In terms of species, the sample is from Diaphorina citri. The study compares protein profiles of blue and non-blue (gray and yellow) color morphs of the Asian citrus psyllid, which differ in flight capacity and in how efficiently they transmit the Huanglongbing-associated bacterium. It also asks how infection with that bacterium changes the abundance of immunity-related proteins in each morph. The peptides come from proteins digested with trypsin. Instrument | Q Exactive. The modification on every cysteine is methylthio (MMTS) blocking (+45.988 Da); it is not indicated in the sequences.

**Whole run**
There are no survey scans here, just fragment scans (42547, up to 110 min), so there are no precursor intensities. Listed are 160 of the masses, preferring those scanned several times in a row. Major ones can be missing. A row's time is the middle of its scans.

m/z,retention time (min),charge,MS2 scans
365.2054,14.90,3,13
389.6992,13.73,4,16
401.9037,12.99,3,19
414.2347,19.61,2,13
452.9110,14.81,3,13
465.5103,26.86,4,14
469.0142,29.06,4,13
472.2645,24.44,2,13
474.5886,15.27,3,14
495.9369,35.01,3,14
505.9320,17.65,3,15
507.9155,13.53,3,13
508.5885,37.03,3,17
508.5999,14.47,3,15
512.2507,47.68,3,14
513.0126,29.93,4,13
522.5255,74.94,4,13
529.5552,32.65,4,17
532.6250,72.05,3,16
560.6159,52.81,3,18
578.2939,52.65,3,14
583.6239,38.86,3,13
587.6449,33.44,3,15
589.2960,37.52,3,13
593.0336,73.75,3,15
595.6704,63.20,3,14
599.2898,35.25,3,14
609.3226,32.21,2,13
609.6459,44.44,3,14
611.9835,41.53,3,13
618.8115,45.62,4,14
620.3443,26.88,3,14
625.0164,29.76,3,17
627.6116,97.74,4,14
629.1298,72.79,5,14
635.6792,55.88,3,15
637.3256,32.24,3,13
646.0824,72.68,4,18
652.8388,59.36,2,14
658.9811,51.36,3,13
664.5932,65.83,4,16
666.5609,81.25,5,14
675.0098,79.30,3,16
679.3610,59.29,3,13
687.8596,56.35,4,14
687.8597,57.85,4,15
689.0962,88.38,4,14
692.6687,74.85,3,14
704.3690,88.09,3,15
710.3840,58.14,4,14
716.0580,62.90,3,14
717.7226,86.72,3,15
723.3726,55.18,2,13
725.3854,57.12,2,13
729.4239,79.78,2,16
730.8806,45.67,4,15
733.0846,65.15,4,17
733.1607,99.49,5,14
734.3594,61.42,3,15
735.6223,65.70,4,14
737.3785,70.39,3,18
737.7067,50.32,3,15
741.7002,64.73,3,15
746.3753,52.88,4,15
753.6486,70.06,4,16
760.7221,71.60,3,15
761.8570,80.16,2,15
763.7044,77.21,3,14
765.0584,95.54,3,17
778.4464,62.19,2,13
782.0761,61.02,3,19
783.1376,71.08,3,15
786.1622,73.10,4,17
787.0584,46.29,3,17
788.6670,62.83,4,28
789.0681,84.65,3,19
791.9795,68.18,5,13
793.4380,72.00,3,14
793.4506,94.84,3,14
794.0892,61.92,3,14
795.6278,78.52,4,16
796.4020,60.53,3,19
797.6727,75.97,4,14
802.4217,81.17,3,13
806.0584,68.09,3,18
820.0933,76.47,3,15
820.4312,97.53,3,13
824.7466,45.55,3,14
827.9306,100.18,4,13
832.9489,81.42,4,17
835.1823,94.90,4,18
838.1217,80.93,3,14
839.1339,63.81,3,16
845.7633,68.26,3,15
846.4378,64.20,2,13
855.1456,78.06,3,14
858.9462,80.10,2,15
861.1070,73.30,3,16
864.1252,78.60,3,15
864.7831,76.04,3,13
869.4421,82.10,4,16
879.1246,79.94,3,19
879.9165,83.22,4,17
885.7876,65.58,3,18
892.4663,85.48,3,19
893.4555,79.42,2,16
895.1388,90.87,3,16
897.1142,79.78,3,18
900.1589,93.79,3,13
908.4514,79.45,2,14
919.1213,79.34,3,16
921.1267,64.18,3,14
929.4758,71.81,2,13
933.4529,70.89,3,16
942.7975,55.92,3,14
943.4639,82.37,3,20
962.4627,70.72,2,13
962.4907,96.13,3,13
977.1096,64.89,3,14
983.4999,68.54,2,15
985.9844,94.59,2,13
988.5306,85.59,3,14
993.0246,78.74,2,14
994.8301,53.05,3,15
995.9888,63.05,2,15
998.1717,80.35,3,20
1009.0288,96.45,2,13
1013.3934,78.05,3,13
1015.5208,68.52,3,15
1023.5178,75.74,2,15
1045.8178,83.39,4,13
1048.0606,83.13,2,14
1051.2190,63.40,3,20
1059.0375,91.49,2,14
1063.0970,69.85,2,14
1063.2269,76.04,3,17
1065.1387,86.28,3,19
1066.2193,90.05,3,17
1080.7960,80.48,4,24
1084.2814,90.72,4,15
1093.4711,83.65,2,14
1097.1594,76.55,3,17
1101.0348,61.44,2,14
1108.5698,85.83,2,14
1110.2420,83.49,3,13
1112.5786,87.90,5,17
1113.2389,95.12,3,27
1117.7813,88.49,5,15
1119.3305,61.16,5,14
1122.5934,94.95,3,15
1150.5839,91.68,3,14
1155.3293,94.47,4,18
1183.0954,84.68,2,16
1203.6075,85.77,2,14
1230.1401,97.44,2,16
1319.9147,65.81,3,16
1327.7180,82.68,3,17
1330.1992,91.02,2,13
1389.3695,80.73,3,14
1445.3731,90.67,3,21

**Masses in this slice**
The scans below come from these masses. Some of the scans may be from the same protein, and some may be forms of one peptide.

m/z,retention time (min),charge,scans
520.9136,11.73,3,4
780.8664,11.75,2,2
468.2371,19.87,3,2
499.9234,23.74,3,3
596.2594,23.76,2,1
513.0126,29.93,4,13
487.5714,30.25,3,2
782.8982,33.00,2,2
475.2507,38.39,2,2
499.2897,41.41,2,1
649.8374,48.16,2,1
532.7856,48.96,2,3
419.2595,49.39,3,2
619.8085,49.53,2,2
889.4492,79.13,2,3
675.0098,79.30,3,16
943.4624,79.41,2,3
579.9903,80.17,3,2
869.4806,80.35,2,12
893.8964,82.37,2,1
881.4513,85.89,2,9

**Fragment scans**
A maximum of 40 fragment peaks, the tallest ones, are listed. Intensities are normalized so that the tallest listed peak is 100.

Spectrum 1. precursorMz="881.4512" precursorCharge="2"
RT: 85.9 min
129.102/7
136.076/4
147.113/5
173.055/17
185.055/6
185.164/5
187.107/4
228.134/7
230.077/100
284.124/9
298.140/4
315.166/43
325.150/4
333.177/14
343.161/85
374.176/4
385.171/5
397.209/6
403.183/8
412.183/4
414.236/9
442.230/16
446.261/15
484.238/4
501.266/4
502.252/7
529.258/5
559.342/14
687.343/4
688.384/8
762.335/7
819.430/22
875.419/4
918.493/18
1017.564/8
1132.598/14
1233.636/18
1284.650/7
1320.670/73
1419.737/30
Candidate: DGGLVSTDVVMELLGEK
Match confidence: 0.99
From: Adenylate kinase isoenzyme 1-like (LOC103505531, A0A3Q0IKF1)
Fragment assignments: 129.102: y1-18, 147.113: y1, 173.055: b2, 187.107: internal VS, 228.134: internal GGL, 230.077: b3, 315.166: y3-18, 325.150: b4-18, 333.177: y3, 343.161: b4, 374.176: internal MEL, 403.183: internal VSTD, 414.236: a5, 442.230: b5, 446.261: y4, 501.266: a6, 529.258: b6, 559.342: y5, 688.384: y6, 819.430: y7, 918.493: y8, 1017.564: y9, 1132.598: y10, 1233.636: y11, 1320.670: y12, 1419.737: y13

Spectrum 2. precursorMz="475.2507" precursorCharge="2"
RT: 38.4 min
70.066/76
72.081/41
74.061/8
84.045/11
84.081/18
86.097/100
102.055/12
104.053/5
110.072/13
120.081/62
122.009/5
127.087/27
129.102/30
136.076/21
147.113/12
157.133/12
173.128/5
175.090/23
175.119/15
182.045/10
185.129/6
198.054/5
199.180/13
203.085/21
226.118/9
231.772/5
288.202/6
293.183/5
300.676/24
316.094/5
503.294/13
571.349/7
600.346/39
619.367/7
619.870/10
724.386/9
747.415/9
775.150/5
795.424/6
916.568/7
Candidate: AMFPSLQR
Match confidence: 0.95
From: Staphylococcal nuclease domain-containing protein 1 (LOC103513620, A0A3Q0J2B4)
Fragment assignments: 70.066: imm. P, 84.045: imm. Q-17, 86.097: imm. L/I, 104.053: imm. M, 120.081: imm. F, 175.090: a2, 175.119: y1, 203.085: b2, 300.676: y5^2, 503.294: y4, 600.346: y5, 747.415: y6

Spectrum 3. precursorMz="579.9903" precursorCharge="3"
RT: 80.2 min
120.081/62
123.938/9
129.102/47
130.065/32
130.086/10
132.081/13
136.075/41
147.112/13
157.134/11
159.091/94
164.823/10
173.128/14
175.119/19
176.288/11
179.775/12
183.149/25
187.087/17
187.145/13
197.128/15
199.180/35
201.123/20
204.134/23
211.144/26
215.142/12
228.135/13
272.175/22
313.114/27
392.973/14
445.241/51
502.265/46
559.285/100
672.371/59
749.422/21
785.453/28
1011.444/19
Candidate: ESNLPIIWLLGGPGSGK
Match confidence: 0.90
From: Adenylate kinase isoenzyme 1-like (LOC103505531, A0A3Q0IKF1)
Fragment assignments: 129.102: y1-18, 130.086: y1-17, 147.112: y1, 159.091: imm. W, 183.149: internal LP-28, 204.134: y2, 211.144: internal LP, 228.135: internal NL, 313.114: b3-18, 445.241: y5, 502.265: y6, 559.285: y7, 672.371: y8, 749.422: b7-18, 785.453: y9

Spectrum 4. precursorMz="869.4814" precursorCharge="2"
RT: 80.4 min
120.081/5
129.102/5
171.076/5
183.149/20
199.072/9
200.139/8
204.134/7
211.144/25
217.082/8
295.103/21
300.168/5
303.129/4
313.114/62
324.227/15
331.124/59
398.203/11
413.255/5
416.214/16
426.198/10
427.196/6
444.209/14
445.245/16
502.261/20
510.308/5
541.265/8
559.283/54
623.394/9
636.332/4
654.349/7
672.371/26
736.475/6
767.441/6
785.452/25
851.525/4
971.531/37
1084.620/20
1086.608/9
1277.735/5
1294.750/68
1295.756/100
The same neutral mass as scan 3, at another charge and at about the same time. Recurring here: scan 3's y2, y5, y6, y7, y8 and y9.
Candidate: ESNLPIIWLLGGPGSGK
Match confidence: 0.99
From: Adenylate kinase isoenzyme 1-like (LOC103505531, A0A3Q0IKF1)
Fragment assignments: 129.102: y1-18, 183.149: internal LP-28, 199.072: b2-18, 204.134: y2, 211.144: internal LP, 217.082: b2, 300.168: internal IW, 303.129: a3, 313.114: b3-18, 324.227: internal LPI, 331.124: b3, 413.255: internal IIW, 416.214: a4, 426.198: b4-18, 444.209: b4, 445.245: y5, 502.261: y6, 510.308: internal PIIW, 541.265: b5, 559.283: y7, 623.394: internal PIIWL, 636.332: b6-18, 654.349: b6, 672.371: y8, 736.475: internal PIIWLL, 785.452: y9, 971.531: y10, 1084.620: y11, 1277.735: y13-17, 1294.750: y13, 1295.756: y13 M+1

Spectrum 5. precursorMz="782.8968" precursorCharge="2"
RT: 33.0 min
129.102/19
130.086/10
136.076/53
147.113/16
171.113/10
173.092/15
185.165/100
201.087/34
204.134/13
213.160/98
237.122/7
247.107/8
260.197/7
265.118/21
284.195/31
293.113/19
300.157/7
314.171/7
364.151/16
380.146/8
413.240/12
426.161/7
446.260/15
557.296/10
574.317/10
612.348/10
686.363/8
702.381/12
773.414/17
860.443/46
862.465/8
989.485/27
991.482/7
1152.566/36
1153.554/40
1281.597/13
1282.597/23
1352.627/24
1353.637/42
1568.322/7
Candidate: LVAEYESAQQDALK
Match confidence: 0.99
From: Staphylococcal nuclease domain-containing protein 1 (LOC103513620, A0A3Q0J2B4)
Fragment assignments: 129.102: y1-18, 130.086: y1-17, 136.076: imm. Y, 147.113: y1, 171.113: internal VA, 173.092: internal AE-28, 185.165: a2, 201.087: internal AE, 213.160: b2, 260.197: y2, 265.118: internal EY-28, 284.195: b3, 293.113: internal EY, 300.157: internal VAE, 364.151: internal AEY, 380.146: internal YES, 413.240: b4, 446.260: y4, 557.296: y5-17, 574.317: y5, 702.381: y6, 773.414: y7, 860.443: y8, 989.485: y9, 991.482: b9, 1152.566: y10, 1281.597: y11, 1352.627: y12

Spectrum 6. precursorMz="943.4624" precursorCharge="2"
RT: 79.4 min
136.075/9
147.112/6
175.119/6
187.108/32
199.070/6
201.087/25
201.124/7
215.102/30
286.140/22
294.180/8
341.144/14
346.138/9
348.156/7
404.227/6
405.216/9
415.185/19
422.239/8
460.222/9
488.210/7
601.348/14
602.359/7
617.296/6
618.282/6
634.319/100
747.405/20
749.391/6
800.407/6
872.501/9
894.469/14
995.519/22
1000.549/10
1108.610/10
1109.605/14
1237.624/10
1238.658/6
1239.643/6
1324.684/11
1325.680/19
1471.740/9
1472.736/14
Candidate: DVAEFSELTFLPDQFK
Match confidence: 0.99
From: Staphylococcal nuclease domain-containing protein 1 (LOC103513620, A0A3Q0J2B4)
Fragment assignments: 147.112: y1, 187.108: a2, 201.087: internal AE, 215.102: b2, 286.140: b3, 294.180: y2, 341.144: internal PDQ, 348.156: internal AEF, 404.227: y3-18, 405.216: y3-17, 415.185: b4, 422.239: y3, 488.210: internal PDQF, 617.296: y5-17, 634.319: y5, 747.405: y6, 894.469: y7, 995.519: y8, 1108.610: y9, 1324.684: y11, 1471.740: y12, 1472.736: y12 M+1

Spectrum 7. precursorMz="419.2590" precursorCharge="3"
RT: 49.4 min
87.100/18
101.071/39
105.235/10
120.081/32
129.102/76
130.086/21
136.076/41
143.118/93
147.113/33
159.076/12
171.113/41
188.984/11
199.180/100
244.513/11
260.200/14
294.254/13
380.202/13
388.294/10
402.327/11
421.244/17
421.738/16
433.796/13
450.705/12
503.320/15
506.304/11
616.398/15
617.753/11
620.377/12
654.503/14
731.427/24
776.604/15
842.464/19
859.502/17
Candidate: LIGLQDIDKLK
Match confidence: 0.98
From: Thioredoxin, mitochondrial-like (LOC103506223, A0A1S3CX50)
Fragment assignments: 101.071: imm. Q, 129.102: y1-18, 130.086: y1-17, 147.113: y1, 199.180: a2, 260.200: y2, 388.294: y3, 421.244: y7-18^2, 421.738: y7-17^2, 503.320: y4, 506.304: y9-18^2, 616.398: y5, 731.427: y6, 842.464: y7-17, 859.502: y7

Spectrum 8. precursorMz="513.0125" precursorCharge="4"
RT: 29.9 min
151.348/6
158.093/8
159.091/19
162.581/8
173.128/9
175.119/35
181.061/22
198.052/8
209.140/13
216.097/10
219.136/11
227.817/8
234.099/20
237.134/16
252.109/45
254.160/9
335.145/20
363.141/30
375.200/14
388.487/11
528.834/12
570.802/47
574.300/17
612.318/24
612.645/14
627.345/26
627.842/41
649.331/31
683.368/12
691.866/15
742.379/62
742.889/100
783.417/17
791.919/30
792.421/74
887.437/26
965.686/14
Candidate: unassigned

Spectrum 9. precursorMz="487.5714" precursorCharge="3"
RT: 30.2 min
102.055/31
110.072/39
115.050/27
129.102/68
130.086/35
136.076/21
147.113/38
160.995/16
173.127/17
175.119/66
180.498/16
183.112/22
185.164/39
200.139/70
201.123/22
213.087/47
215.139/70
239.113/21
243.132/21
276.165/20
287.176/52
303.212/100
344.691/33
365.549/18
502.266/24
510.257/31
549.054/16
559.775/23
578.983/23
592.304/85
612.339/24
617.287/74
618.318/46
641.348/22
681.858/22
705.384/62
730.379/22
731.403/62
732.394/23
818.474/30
Candidate: NLDDSIDDERLR
Match confidence: 0.99
From: Polyadenylate-binding protein 1-B-like (LOC103508930, A0A1S4EBF7)
Fragment assignments: 102.055: imm. E, 175.119: y1, 200.139: a2, 287.176: y4^2, 344.691: y5^2, 502.266: y8^2, 559.775: y9^2, 617.287: y10^2

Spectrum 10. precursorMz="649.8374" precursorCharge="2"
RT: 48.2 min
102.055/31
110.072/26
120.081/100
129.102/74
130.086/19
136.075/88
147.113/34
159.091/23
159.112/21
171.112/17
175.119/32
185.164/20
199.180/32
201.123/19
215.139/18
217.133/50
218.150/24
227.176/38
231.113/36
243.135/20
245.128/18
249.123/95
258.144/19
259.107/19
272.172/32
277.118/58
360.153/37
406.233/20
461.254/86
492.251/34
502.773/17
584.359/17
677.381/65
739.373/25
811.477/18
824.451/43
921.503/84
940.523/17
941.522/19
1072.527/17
Candidate: EFTPFGTITSAK
Match confidence: 0.99
From: Polyadenylate-binding protein 1-B-like (LOC103508930, A0A1S4EBF7)
Fragment assignments: 102.055: a1, 120.081: imm. F, 129.102: y1-18, 130.086: y1-17, 147.113: y1, 201.123: y2-17, 215.139: internal TI, 217.133: internal PF-28, 218.150: y2, 245.128: internal PF, 249.123: a2, 259.107: b2-18, 277.118: b2, 360.153: b3-18, 406.233: y4, 461.254: y9^2, 502.773: y10-18^2, 677.381: y7, 824.451: y8, 921.503: y9

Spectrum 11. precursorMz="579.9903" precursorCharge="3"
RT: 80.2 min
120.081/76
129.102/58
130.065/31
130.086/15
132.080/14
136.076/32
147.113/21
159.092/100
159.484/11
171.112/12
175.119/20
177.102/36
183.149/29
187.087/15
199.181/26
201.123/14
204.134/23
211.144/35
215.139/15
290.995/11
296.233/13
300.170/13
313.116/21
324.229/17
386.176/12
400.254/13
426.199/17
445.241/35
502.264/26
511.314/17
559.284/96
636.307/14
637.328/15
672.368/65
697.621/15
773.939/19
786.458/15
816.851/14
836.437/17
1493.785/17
The same precursor as scan 3 and at about the same time. Recurring here: that scan's y1, y2, y5, y6, y7 and y8.
Candidate: ESNLPIIWLLGGPGSGK
Match confidence: 0.90
From: Adenylate kinase isoenzyme 1-like (LOC103505531, A0A3Q0IKF1)
Fragment assignments: 129.102: y1-18, 130.086: y1-17, 147.113: y1, 159.092: imm. W, 171.112: internal LG, 183.149: internal LP-28, 204.134: y2, 211.144: internal LP, 300.170: internal IW, 313.116: b3-18, 324.229: internal LPI, 426.199: b4-18, 445.241: y5, 502.264: y6, 559.284: y7, 672.368: y8

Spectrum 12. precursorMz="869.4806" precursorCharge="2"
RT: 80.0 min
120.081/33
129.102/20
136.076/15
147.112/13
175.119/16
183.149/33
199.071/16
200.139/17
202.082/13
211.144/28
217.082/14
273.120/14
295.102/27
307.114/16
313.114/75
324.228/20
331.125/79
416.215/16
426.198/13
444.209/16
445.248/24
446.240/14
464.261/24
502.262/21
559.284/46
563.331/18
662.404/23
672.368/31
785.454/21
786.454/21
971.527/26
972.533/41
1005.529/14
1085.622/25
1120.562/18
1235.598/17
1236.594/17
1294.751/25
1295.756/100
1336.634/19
Same precursor as scan 4 and at about the same time. Shared peaks include scan 4's b3, b4, y6, y7, y8, y9, y10 and y13.
Candidate: ESNLPIIWLLGGPGSGK
Match confidence: 0.99
From: Adenylate kinase isoenzyme 1-like (LOC103505531, A0A3Q0IKF1)
Fragment assignments: 129.102: y1-18, 147.112: y1, 183.149: internal LP-28, 199.071: b2-18, 202.082: internal SN, 211.144: internal LP, 217.082: b2, 313.114: b3-18, 324.228: internal LPI, 331.125: b3, 416.215: a4, 426.198: b4-18, 444.209: b4, 502.262: y6, 559.284: y7, 672.368: y8, 785.454: y9, 971.527: y10, 1294.751: y13

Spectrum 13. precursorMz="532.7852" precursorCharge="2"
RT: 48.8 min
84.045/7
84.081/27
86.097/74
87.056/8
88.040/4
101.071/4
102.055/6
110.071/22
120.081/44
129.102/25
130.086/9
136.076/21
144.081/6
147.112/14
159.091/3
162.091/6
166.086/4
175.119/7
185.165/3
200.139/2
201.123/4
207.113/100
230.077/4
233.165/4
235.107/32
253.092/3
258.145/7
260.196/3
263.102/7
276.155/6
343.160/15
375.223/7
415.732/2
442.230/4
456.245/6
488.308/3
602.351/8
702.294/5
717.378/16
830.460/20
Candidate: SFIDNLVEK
Match confidence: 0.99
From: Thioredoxin, mitochondrial-like (LOC103506223, A0A1S3CX50)
Fragment assignments: 84.045: imm. E-18, 84.081: imm. K-17, 86.097: imm. L/I, 87.056: imm. N, 88.040: imm. D, 102.055: imm. E, 120.081: imm. F, 129.102: y1-18, 130.086: y1-17, 147.112: y1, 207.113: a2, 230.077: internal DN, 235.107: b2, 258.145: y2-18, 276.155: y2, 343.160: internal IDN, 375.223: y3, 415.732: y7^2, 442.230: internal DNLV, 456.245: internal IDNL, 488.308: y4, 602.351: y5, 717.378: y6, 830.460: y7

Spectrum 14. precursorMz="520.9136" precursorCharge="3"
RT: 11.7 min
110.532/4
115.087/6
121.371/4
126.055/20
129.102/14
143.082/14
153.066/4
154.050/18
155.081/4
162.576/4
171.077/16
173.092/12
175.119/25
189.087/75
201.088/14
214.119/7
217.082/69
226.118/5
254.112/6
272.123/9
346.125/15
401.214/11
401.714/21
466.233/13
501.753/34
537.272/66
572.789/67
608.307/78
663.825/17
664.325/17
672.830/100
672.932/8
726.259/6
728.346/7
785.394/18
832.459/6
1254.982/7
Candidate: SEEAAAAESSARPER
Match confidence: 0.99
From: Staphylococcal nuclease domain-containing protein 1 (LOC103513620, A0A3Q0J2B4)
Fragment assignments: 115.087: internal AA-28, 143.082: internal AA, 173.092: internal EA-28, 175.119: y1, 189.087: a2, 201.088: internal EA, 214.119: internal AAA, 217.082: b2, 254.112: internal EAA-18, 272.123: internal EAA, 346.125: b3, 401.214: y3, 401.714: y7^2, 466.233: y8^2, 501.753: y9^2, 537.272: y10^2, 572.789: y11^2, 608.307: y12^2, 663.825: y13-18^2, 664.325: y13-18^2 M+1, 672.830: y13^2, 728.346: y14-18^2, 785.394: y7-17

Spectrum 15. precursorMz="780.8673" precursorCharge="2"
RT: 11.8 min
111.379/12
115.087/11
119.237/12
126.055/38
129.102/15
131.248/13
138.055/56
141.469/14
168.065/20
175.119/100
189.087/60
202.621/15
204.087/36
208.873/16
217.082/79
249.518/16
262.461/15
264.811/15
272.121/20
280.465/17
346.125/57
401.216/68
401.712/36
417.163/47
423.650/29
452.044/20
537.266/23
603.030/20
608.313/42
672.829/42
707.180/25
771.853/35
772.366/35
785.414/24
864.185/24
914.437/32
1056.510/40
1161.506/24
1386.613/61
Same neutral mass as scan 14, in a different charge state and at about the same time. Shared peaks include that scan's b2, b3, y1, y3, y7^2, y10^2, y12^2 and y13^2.
Candidate: SEEAAAAESSARPER
Match confidence: 0.99
From: Staphylococcal nuclease domain-containing protein 1 (LOC103513620, A0A3Q0J2B4)
Fragment assignments: 175.119: y1, 189.087: a2, 217.082: b2, 346.125: b3, 401.216: y3, 401.712: y7^2, 417.163: b4, 537.266: y10^2, 608.313: y12^2, 672.829: y13^2, 771.853: parent-18^2, 914.437: y8-17, 1056.510: y10-17, 1386.613: b14

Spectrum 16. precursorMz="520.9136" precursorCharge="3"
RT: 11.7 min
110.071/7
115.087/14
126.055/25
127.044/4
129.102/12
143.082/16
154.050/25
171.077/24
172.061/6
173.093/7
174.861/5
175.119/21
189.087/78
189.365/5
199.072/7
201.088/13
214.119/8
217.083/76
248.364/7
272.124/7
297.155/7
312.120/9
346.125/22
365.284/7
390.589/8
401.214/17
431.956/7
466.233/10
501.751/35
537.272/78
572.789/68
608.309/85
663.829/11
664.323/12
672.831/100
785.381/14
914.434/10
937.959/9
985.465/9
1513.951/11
Same precursor as scan 14 and at about the same time. Recurring here: scan 14's y1, y3, y8^2, y9^2, y10^2, y11^2, y12^2 and y13^2.
Candidate: SEEAAAAESSARPER
Match confidence: 0.99
From: Staphylococcal nuclease domain-containing protein 1 (LOC103513620, A0A3Q0J2B4)
Fragment assignments: 115.087: internal AA-28, 143.082: internal AA, 173.093: internal EA-28, 175.119: y1, 189.087: a2, 199.072: b2-18, 201.088: internal EA, 214.119: internal AAA, 217.083: b2, 272.124: internal EAA, 346.125: b3, 401.214: y3, 466.233: y8^2, 501.751: y9^2, 537.272: y10^2, 572.789: y11^2, 608.309: y12^2, 663.829: y13-18^2, 664.323: y13-17^2, 672.831: y13^2, 914.434: y8-17, 985.465: y9-17

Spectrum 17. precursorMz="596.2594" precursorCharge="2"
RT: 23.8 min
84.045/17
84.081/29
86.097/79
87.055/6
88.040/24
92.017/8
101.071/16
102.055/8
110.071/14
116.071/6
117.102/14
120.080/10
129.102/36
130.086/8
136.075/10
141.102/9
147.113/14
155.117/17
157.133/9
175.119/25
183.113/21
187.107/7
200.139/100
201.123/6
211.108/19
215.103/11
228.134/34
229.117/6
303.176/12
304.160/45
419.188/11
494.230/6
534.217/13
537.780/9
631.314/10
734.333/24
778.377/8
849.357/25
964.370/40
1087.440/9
Candidate: NLDDSIDDER
Match confidence: 0.99
From: Polyadenylate-binding protein 1-B-like (LOC103508930, A0A1S4EBF7)
Fragment assignments: 84.045: imm. E-18, 86.097: imm. L/I, 87.055: a1, 88.040: imm. D, 102.055: imm. E, 175.119: y1, 183.113: internal SI-18, 200.139: a2, 201.123: internal SI, 211.108: b2-17, 228.134: b2, 229.117: internal LD, 304.160: y2, 419.188: y3, 534.217: y4, 734.333: y6, 849.357: y7

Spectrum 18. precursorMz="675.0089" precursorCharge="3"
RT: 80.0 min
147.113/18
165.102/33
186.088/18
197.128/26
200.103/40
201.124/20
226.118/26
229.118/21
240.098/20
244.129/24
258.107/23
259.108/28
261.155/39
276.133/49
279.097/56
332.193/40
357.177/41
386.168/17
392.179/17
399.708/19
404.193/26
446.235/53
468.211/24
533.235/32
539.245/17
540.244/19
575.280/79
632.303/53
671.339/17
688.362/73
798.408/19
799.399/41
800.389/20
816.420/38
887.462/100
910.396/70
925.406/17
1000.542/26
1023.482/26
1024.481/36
Candidate: no reliable match

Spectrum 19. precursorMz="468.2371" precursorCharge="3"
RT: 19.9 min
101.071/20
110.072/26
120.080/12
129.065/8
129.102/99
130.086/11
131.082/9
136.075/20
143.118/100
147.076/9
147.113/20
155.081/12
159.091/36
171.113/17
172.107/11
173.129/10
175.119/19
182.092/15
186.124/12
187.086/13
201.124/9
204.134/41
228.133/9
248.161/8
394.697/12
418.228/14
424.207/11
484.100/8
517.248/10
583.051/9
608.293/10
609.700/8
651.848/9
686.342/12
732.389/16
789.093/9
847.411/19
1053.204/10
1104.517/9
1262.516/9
Candidate: AVQAWN[Deamidated]GKEVDGK
Match confidence: 0.99
From: Polyadenylate-binding protein 1-B-like (LOC103508930, A0A1S4EBF7)
Fragment assignments: 101.071: imm. Q, 129.102: y1-18, 130.086: y1-17, 143.118: a2, 147.113: y1, 159.091: imm. W, 171.113: b2, 186.124: y2-18, 204.134: y2, 228.133: internal VQ, 418.228: y4, 424.207: y8^2, 517.248: y9^2, 608.293: y11-17^2, 732.389: y7, 847.411: y8, 1104.517: y10

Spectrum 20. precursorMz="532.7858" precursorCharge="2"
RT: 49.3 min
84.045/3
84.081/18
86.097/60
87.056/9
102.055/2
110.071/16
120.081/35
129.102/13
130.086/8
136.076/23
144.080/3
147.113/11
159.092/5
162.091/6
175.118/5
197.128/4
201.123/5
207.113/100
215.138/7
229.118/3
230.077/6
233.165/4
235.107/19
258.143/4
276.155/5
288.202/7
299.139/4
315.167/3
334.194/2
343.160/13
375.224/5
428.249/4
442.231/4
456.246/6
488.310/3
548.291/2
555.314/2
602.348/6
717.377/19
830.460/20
Same precursor as scan 13. Recurring here: that scan's b2, y1, y2, y3, y4, y5, y6 and y7.
Candidate: SFIDNLVEK
Match confidence: 0.99
From: Thioredoxin, mitochondrial-like (LOC103506223, A0A1S3CX50)
Fragment assignments: 84.045: imm. E-18, 84.081: imm. K-17, 86.097: imm. L/I, 87.056: imm. N, 102.055: imm. E, 120.081: imm. F, 129.102: y1-18, 130.086: y1-17, 147.113: y1, 201.123: internal ID-28, 207.113: a2, 229.118: internal ID, 230.077: internal DN, 235.107: b2, 258.143: y2-18, 276.155: y2, 343.160: internal IDN, 375.224: y3, 442.231: internal DNLV, 456.246: internal IDNL, 488.310: y4, 602.348: y5, 717.377: y6, 830.460: y7

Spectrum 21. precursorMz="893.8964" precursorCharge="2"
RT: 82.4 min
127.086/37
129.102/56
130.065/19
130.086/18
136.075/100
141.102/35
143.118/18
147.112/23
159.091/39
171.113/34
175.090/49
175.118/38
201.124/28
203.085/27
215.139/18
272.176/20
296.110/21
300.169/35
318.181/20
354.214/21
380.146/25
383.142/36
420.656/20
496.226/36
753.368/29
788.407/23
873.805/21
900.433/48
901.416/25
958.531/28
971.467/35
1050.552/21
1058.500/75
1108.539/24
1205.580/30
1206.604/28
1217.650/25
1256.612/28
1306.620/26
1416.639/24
Candidate: AMYDTFSAFGSILSCK
Match confidence: 0.99
From: Polyadenylate-binding protein 1-B-like (LOC103508930, A0A1S4EBF7)
Fragment assignments: 129.102: y1-18, 130.086: y1-17, 136.075: imm. Y, 147.112: y1, 175.090: a2, 201.124: internal SI, 203.085: b2, 296.110: y2, 380.146: internal YDT, 383.142: y3, 496.226: y4, 753.368: y7, 900.433: y8, 971.467: y9, 1058.500: y10, 1205.580: y11, 1306.620: y12

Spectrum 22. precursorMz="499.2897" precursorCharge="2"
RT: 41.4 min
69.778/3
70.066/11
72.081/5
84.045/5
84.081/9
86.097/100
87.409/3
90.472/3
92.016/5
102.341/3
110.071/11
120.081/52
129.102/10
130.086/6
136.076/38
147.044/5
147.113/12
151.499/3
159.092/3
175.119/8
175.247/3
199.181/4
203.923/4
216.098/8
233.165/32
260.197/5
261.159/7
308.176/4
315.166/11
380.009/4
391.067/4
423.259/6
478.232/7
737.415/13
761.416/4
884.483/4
Candidate: LFTNVYIK
Match confidence: 0.98
From: Polyadenylate-binding protein 1-B-like (LOC103508930, A0A1S4EBF7)
Fragment assignments: 72.081: imm. V, 84.081: imm. K-17, 86.097: imm. L/I, 120.081: imm. F, 129.102: y1-18, 130.086: y1-17, 136.076: imm. Y, 147.113: y1, 216.098: internal TN, 233.165: a2, 260.197: y2, 261.159: b2, 315.166: internal TNV, 423.259: y3, 478.232: internal TNVY, 737.415: y6, 884.483: y7

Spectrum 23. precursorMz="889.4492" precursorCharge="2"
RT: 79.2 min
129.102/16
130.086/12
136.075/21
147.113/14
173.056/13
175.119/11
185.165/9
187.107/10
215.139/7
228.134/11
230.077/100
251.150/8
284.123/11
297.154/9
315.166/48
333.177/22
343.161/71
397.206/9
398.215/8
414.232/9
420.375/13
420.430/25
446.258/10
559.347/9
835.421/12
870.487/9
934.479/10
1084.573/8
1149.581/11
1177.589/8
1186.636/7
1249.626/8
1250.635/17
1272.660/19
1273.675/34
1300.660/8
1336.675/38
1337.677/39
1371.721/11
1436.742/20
Relative to scan 1, this peptide measures about 16.00 Da heavier. Shared peaks include that scan's b2, b3, b4, y1, y3, y4 and y5. Shifted by that mass: that scan's y7 to 835.421, y8 to 934.479, y11 to 1249.626, y12 to 1336.675.
Candidate: DGGLVSTDVVM[Oxidation]ELLGEK
Match confidence: 0.99
From: Adenylate kinase isoenzyme 1-like (LOC103505531, A0A3Q0IKF1)
Fragment assignments: 129.102: y1-18, 130.086: y1-17, 147.113: y1, 173.056: b2, 187.107: internal VS, 228.134: internal GGL, 230.077: b3, 315.166: y3-18, 333.177: y3, 343.161: b4, 446.258: y4, 559.347: y5, 835.421: y7, 870.487: y8-64, 934.479: y8, 1249.626: y11, 1272.660: y12-64, 1336.675: y12, 1337.677: y12 M+1

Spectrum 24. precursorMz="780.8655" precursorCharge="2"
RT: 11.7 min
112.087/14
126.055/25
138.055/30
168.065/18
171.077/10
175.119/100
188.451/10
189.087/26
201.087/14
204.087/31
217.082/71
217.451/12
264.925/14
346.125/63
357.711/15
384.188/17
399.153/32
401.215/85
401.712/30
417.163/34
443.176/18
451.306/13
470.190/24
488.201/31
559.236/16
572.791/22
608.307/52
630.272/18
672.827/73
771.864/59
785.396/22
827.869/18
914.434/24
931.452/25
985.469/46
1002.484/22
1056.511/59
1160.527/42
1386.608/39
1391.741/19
Same neutral mass as scan 14, in a different charge state and at about the same time. The peaks in common include that scan's b2, b3, y1, y3, y7^2, y11^2, y12^2 and y13^2.
Candidate: SEEAAAAESSARPER
Match confidence: 0.99
From: Staphylococcal nuclease domain-containing protein 1 (LOC103513620, A0A3Q0J2B4)
Fragment assignments: 112.087: imm. R-17, 175.119: y1, 189.087: a2, 201.087: internal EA, 217.082: b2, 346.125: b3, 384.188: y3-17, 399.153: b4-18, 401.215: y3, 401.712: y7^2, 417.163: b4, 470.190: b5-18, 488.201: b5, 559.236: b6, 572.791: y11^2, 608.307: y12^2, 630.272: b7, 672.827: y13^2, 771.864: parent-18^2, 785.396: y7-17, 914.434: y8-17, 931.452: y8, 985.469: y9-17, 1002.484: y9, 1056.511: y10-17, 1160.527: b12, 1386.608: b14

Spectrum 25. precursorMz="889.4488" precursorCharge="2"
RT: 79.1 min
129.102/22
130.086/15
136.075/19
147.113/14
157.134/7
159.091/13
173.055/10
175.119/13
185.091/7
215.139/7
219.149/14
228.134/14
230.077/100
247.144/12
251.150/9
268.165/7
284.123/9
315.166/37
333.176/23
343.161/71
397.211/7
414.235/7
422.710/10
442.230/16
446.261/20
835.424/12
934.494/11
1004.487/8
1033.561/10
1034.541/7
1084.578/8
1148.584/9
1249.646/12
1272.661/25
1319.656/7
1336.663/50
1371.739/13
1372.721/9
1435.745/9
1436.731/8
Same precursor as scan 23 and at about the same time. Shared peaks include that scan's b4, y1, y3, y4, y7, y8, y11 and y12.
Candidate: DGGLVSTDVVM[Oxidation]ELLGEK
Match confidence: 0.99
From: Adenylate kinase isoenzyme 1-like (LOC103505531, A0A3Q0IKF1)
Fragment assignments: 129.102: y1-18, 130.086: y1-17, 147.113: y1, 173.055: b2, 228.134: internal GGL, 230.077: b3, 315.166: y3-18, 333.176: y3, 343.161: b4, 414.235: a5, 442.230: b5, 446.261: y4, 835.424: y7, 934.494: y8, 1033.561: y9, 1148.584: y10, 1249.646: y11, 1272.661: y12-64, 1336.663: y12, 1371.739: y13-64, 1435.745: y13

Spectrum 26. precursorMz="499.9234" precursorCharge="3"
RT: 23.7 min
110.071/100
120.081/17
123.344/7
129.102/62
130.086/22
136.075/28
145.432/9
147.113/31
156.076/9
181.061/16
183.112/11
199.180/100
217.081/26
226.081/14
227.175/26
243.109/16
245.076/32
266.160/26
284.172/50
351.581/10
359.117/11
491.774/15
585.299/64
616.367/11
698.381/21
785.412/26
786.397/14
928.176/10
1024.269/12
Candidate: LLDENQSISDVHK
Match confidence: 0.99
From: Ubiquitin carboxyl-terminal hydrolase (LOC103512628, A0A3Q0J573)
Fragment assignments: 110.071: imm. H, 129.102: y1-18, 130.086: y1-17, 147.113: y1, 199.180: a2, 217.081: internal DE-28, 227.175: b2, 243.109: internal NQ, 245.076: internal DE, 266.160: y2-18, 284.172: y2, 698.381: y6, 785.412: y7

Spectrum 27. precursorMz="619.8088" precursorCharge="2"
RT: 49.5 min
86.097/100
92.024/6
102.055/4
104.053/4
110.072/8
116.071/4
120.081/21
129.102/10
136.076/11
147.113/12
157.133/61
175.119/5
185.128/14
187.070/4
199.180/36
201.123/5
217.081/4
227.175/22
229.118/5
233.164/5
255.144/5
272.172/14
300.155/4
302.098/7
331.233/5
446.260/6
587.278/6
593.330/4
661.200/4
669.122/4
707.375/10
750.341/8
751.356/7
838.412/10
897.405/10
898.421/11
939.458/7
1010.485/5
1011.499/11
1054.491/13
Candidate: ALDTMNFDALK
Match confidence: 0.99
From: Polyadenylate-binding protein 1-B-like (LOC103508930, A0A1S4EBF7)
Fragment assignments: 86.097: imm. L/I, 104.053: imm. M, 120.081: imm. F, 129.102: y1-18, 147.113: y1, 157.133: a2, 185.128: b2, 187.070: internal DA, 201.123: internal LD-28, 217.081: internal DT, 229.118: internal LD, 300.155: b3, 331.233: y3, 446.260: y4, 593.330: y5, 707.375: y6, 838.412: y7, 939.458: y8, 1054.491: y9

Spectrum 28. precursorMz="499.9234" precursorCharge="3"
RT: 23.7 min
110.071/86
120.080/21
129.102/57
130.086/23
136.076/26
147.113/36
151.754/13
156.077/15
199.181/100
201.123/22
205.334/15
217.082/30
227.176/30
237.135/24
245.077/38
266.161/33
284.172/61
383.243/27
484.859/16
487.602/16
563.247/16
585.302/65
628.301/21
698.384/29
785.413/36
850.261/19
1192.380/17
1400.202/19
The same precursor as scan 26 and at about the same time. The peaks in common include scan 26's b2, y1, y2, y6 and y7.
Candidate: LLDENQSISDVHK
Match confidence: 0.99
From: Ubiquitin carboxyl-terminal hydrolase (LOC103512628, A0A3Q0J573)
Fragment assignments: 110.071: imm. H, 129.102: y1-18, 130.086: y1-17, 147.113: y1, 199.181: a2, 201.123: internal SI, 217.082: internal DE-28, 227.176: b2, 237.135: internal VH, 245.077: internal DE, 266.161: y2-18, 284.172: y2, 383.243: y3, 585.302: y5, 698.384: y6, 785.413: y7

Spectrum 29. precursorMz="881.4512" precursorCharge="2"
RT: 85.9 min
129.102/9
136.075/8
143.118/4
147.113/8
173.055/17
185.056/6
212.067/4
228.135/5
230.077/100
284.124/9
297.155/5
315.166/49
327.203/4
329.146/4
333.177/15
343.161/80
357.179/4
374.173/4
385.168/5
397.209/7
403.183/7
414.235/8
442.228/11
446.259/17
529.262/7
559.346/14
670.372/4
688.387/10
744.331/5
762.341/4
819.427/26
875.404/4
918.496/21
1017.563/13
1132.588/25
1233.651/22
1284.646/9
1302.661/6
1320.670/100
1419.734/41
Same precursor as scan 1 and at about the same time. The peaks in common include scan 1's y5, y6, y7, y8, y9, y10, y12 and y13.
Candidate: DGGLVSTDVVMELLGEK
Match confidence: 0.99
From: Adenylate kinase isoenzyme 1-like (LOC103505531, A0A3Q0IKF1)
Fragment assignments: 129.102: y1-18, 147.113: y1, 173.055: b2, 212.067: b3-18, 228.135: internal GGL, 230.077: b3, 315.166: y3-18, 327.203: internal GGLV, 333.177: y3, 343.161: b4, 374.173: internal MEL, 403.183: internal VSTD, 414.235: a5, 442.228: b5, 446.259: y4, 529.262: b6, 559.346: y5, 670.372: y6-18, 688.387: y6, 819.427: y7, 918.496: y8, 1017.563: y9, 1132.588: y10, 1302.661: y12-18, 1320.670: y12, 1419.734: y13

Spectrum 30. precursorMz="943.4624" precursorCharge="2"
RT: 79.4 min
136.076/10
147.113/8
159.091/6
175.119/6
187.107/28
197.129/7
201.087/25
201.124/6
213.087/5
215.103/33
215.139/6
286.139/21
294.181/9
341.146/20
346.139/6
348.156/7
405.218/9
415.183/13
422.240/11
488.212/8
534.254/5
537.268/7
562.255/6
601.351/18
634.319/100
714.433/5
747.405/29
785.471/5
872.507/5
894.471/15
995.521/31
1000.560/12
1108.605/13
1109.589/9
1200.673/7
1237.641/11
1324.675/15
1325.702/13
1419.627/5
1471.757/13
Same precursor as scan 6 and at about the same time. Shared peaks include scan 6's y3, y5, y6, y7, y8, y9, y11 and y12.
Candidate: DVAEFSELTFLPDQFK
Match confidence: 0.99
From: Staphylococcal nuclease domain-containing protein 1 (LOC103513620, A0A3Q0J2B4)
Fragment assignments: 147.113: y1, 187.107: a2, 197.129: internal LT-18, 201.087: internal AE, 213.087: internal PD, 215.103: b2, 215.139: internal LT, 286.139: b3, 294.181: y2, 341.146: internal PDQ, 348.156: internal AEF, 405.218: y3-17, 415.183: b4, 422.240: y3, 488.212: internal PDQF, 534.254: a5, 537.268: y4, 562.255: b5, 634.319: y5, 747.405: y6, 894.471: y7, 995.521: y8, 1108.605: y9, 1237.641: y10, 1324.675: y11, 1471.757: y12

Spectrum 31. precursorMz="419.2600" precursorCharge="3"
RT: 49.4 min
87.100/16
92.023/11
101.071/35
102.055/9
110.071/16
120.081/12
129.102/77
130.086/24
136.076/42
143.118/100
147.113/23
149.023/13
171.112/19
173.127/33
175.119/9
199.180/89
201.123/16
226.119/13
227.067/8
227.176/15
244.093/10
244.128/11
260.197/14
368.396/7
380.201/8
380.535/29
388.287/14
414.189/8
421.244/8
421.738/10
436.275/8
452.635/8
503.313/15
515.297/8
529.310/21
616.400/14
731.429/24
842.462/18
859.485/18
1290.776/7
Same precursor as scan 7 and at about the same time. Recurring here: that scan's y1, y2, y3, y4, y5, y6 and y7.
Candidate: LIGLQDIDKLK
Match confidence: 0.99
From: Thioredoxin, mitochondrial-like (LOC103506223, A0A1S3CX50)
Fragment assignments: 101.071: imm. Q, 129.102: y1-18, 130.086: y1-17, 147.113: y1, 199.180: a2, 227.176: b2, 260.197: y2, 388.287: y3, 421.244: y7-18^2, 421.738: y7-17^2, 503.313: y4, 515.297: y9^2, 616.400: y5, 731.429: y6, 842.462: y7-17, 859.485: y7

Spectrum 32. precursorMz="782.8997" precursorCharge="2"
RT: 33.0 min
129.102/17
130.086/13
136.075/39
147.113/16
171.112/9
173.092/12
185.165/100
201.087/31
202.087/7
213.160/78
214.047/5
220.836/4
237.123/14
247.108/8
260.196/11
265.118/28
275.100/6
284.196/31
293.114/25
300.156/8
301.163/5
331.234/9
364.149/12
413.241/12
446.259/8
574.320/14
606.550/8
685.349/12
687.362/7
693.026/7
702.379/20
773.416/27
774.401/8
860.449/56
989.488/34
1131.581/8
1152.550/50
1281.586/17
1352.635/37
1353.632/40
The same precursor as scan 5 and at about the same time. Shared peaks include scan 5's y5, y6, y7, y8, y9, y10, y11 and y12.
Candidate: LVAEYESAQQDALK
Match confidence: 0.99
From: Staphylococcal nuclease domain-containing protein 1 (LOC103513620, A0A3Q0J2B4)
Fragment assignments: 129.102: y1-18, 130.086: y1-17, 136.075: imm. Y, 147.113: y1, 171.112: internal VA, 173.092: internal AE-28, 185.165: a2, 201.087: internal AE, 213.160: b2, 260.196: y2, 265.118: internal EY-28, 275.100: internal EY-18, 284.196: b3, 293.114: internal EY, 300.156: internal VAE, 331.234: y3, 364.149: internal AEY, 413.241: b4, 446.259: y4, 574.320: y5, 685.349: y6-17, 702.379: y6, 773.416: y7, 860.449: y8, 989.488: y9, 1152.550: y10, 1281.586: y11, 1352.635: y12, 1353.632: y12 M+1

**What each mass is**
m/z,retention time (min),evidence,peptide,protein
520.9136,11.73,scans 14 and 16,SEEAAAAESSARPER,Staphylococcal nuclease domain-containing protein 1 (A0A3Q0J2B4)
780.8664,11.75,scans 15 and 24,SEEAAAAESSARPER,Staphylococcal nuclease domain-containing protein 1 (A0A3Q0J2B4)
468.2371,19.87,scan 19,AVQAWN[Deamidated]GKEVDGK,Polyadenylate-binding protein 1-B-like (A0A1S4EBF7)
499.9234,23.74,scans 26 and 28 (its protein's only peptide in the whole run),LLDENQSISDVHK,Ubiquitin carboxyl-terminal hydrolase (A0A3Q0J573) (rests on one peptide)
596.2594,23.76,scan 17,NLDDSIDDER,Polyadenylate-binding protein 1-B-like (A0A1S4EBF7)
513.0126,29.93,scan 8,unlabelled,-
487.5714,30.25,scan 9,NLDDSIDDERLR,Polyadenylate-binding protein 1-B-like (A0A1S4EBF7)
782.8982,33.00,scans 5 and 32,LVAEYESAQQDALK,Staphylococcal nuclease domain-containing protein 1 (A0A3Q0J2B4)
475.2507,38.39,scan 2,AMFPSLQR,Staphylococcal nuclease domain-containing protein 1 (A0A3Q0J2B4)
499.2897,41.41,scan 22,LFTNVYIK,Polyadenylate-binding protein 1-B-like (A0A1S4EBF7)
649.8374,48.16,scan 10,EFTPFGTITSAK,Polyadenylate-binding protein 1-B-like (A0A1S4EBF7)
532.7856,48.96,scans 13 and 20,SFIDNLVEK,"Thioredoxin, mitochondrial-like (A0A1S3CX50)"
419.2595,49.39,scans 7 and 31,LIGLQDIDKLK,"Thioredoxin, mitochondrial-like (A0A1S3CX50)"
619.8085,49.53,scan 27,ALDTMNFDALK,Polyadenylate-binding protein 1-B-like (A0A1S4EBF7)
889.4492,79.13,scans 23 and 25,DGGLVSTDVVM[Oxidation]ELLGEK,Adenylate kinase isoenzyme 1-like (A0A3Q0IKF1)
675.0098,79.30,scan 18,unlabelled,-
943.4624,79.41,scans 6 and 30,DVAEFSELTFLPDQFK,Staphylococcal nuclease domain-containing protein 1 (A0A3Q0J2B4)
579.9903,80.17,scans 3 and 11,ESNLPIIWLLGGPGSGK,Adenylate kinase isoenzyme 1-like (A0A3Q0IKF1)
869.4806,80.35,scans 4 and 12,ESNLPIIWLLGGPGSGK,Adenylate kinase isoenzyme 1-like (A0A3Q0IKF1)
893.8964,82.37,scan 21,AMYDTFSAFGSILSCK,Polyadenylate-binding protein 1-B-like (A0A1S4EBF7)
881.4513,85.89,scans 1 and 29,DGGLVSTDVVMELLGEK,Adenylate kinase isoenzyme 1-like (A0A3Q0IKF1)

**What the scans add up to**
- Scans 1, 3, 4, 11, 12, 23, 25 and 29: 2 peptides of Adenylate kinase isoenzyme 1-like (LOC103505531, A0A3Q0IKF1). These scans cover residues 48-64 and 106-122 of its 158 residues.
- Scans 2, 5, 6, 14, 15, 16, 24, 30 and 32: 4 peptides of Staphylococcal nuclease domain-containing protein 1 (LOC103513620, A0A3Q0J2B4). These scans cover residues 89-96, 250-264, 358-373 and 459-472 of its 493 residues.
- Scans 7, 13, 20 and 31: 2 peptides of Thioredoxin, mitochondrial-like (LOC103506223, A0A1S3CX50). These scans cover residues 121-140 of its 147 residues.
- Scans 9, 10, 17, 19, 21, 22 and 27: 7 peptides of Polyadenylate-binding protein 1-B-like (LOC103508930, A0A1S4EBF7). These scans cover residues 70-80, 116-131, 192-199, 249-261, 302-313 and 315-326 of its 328 residues.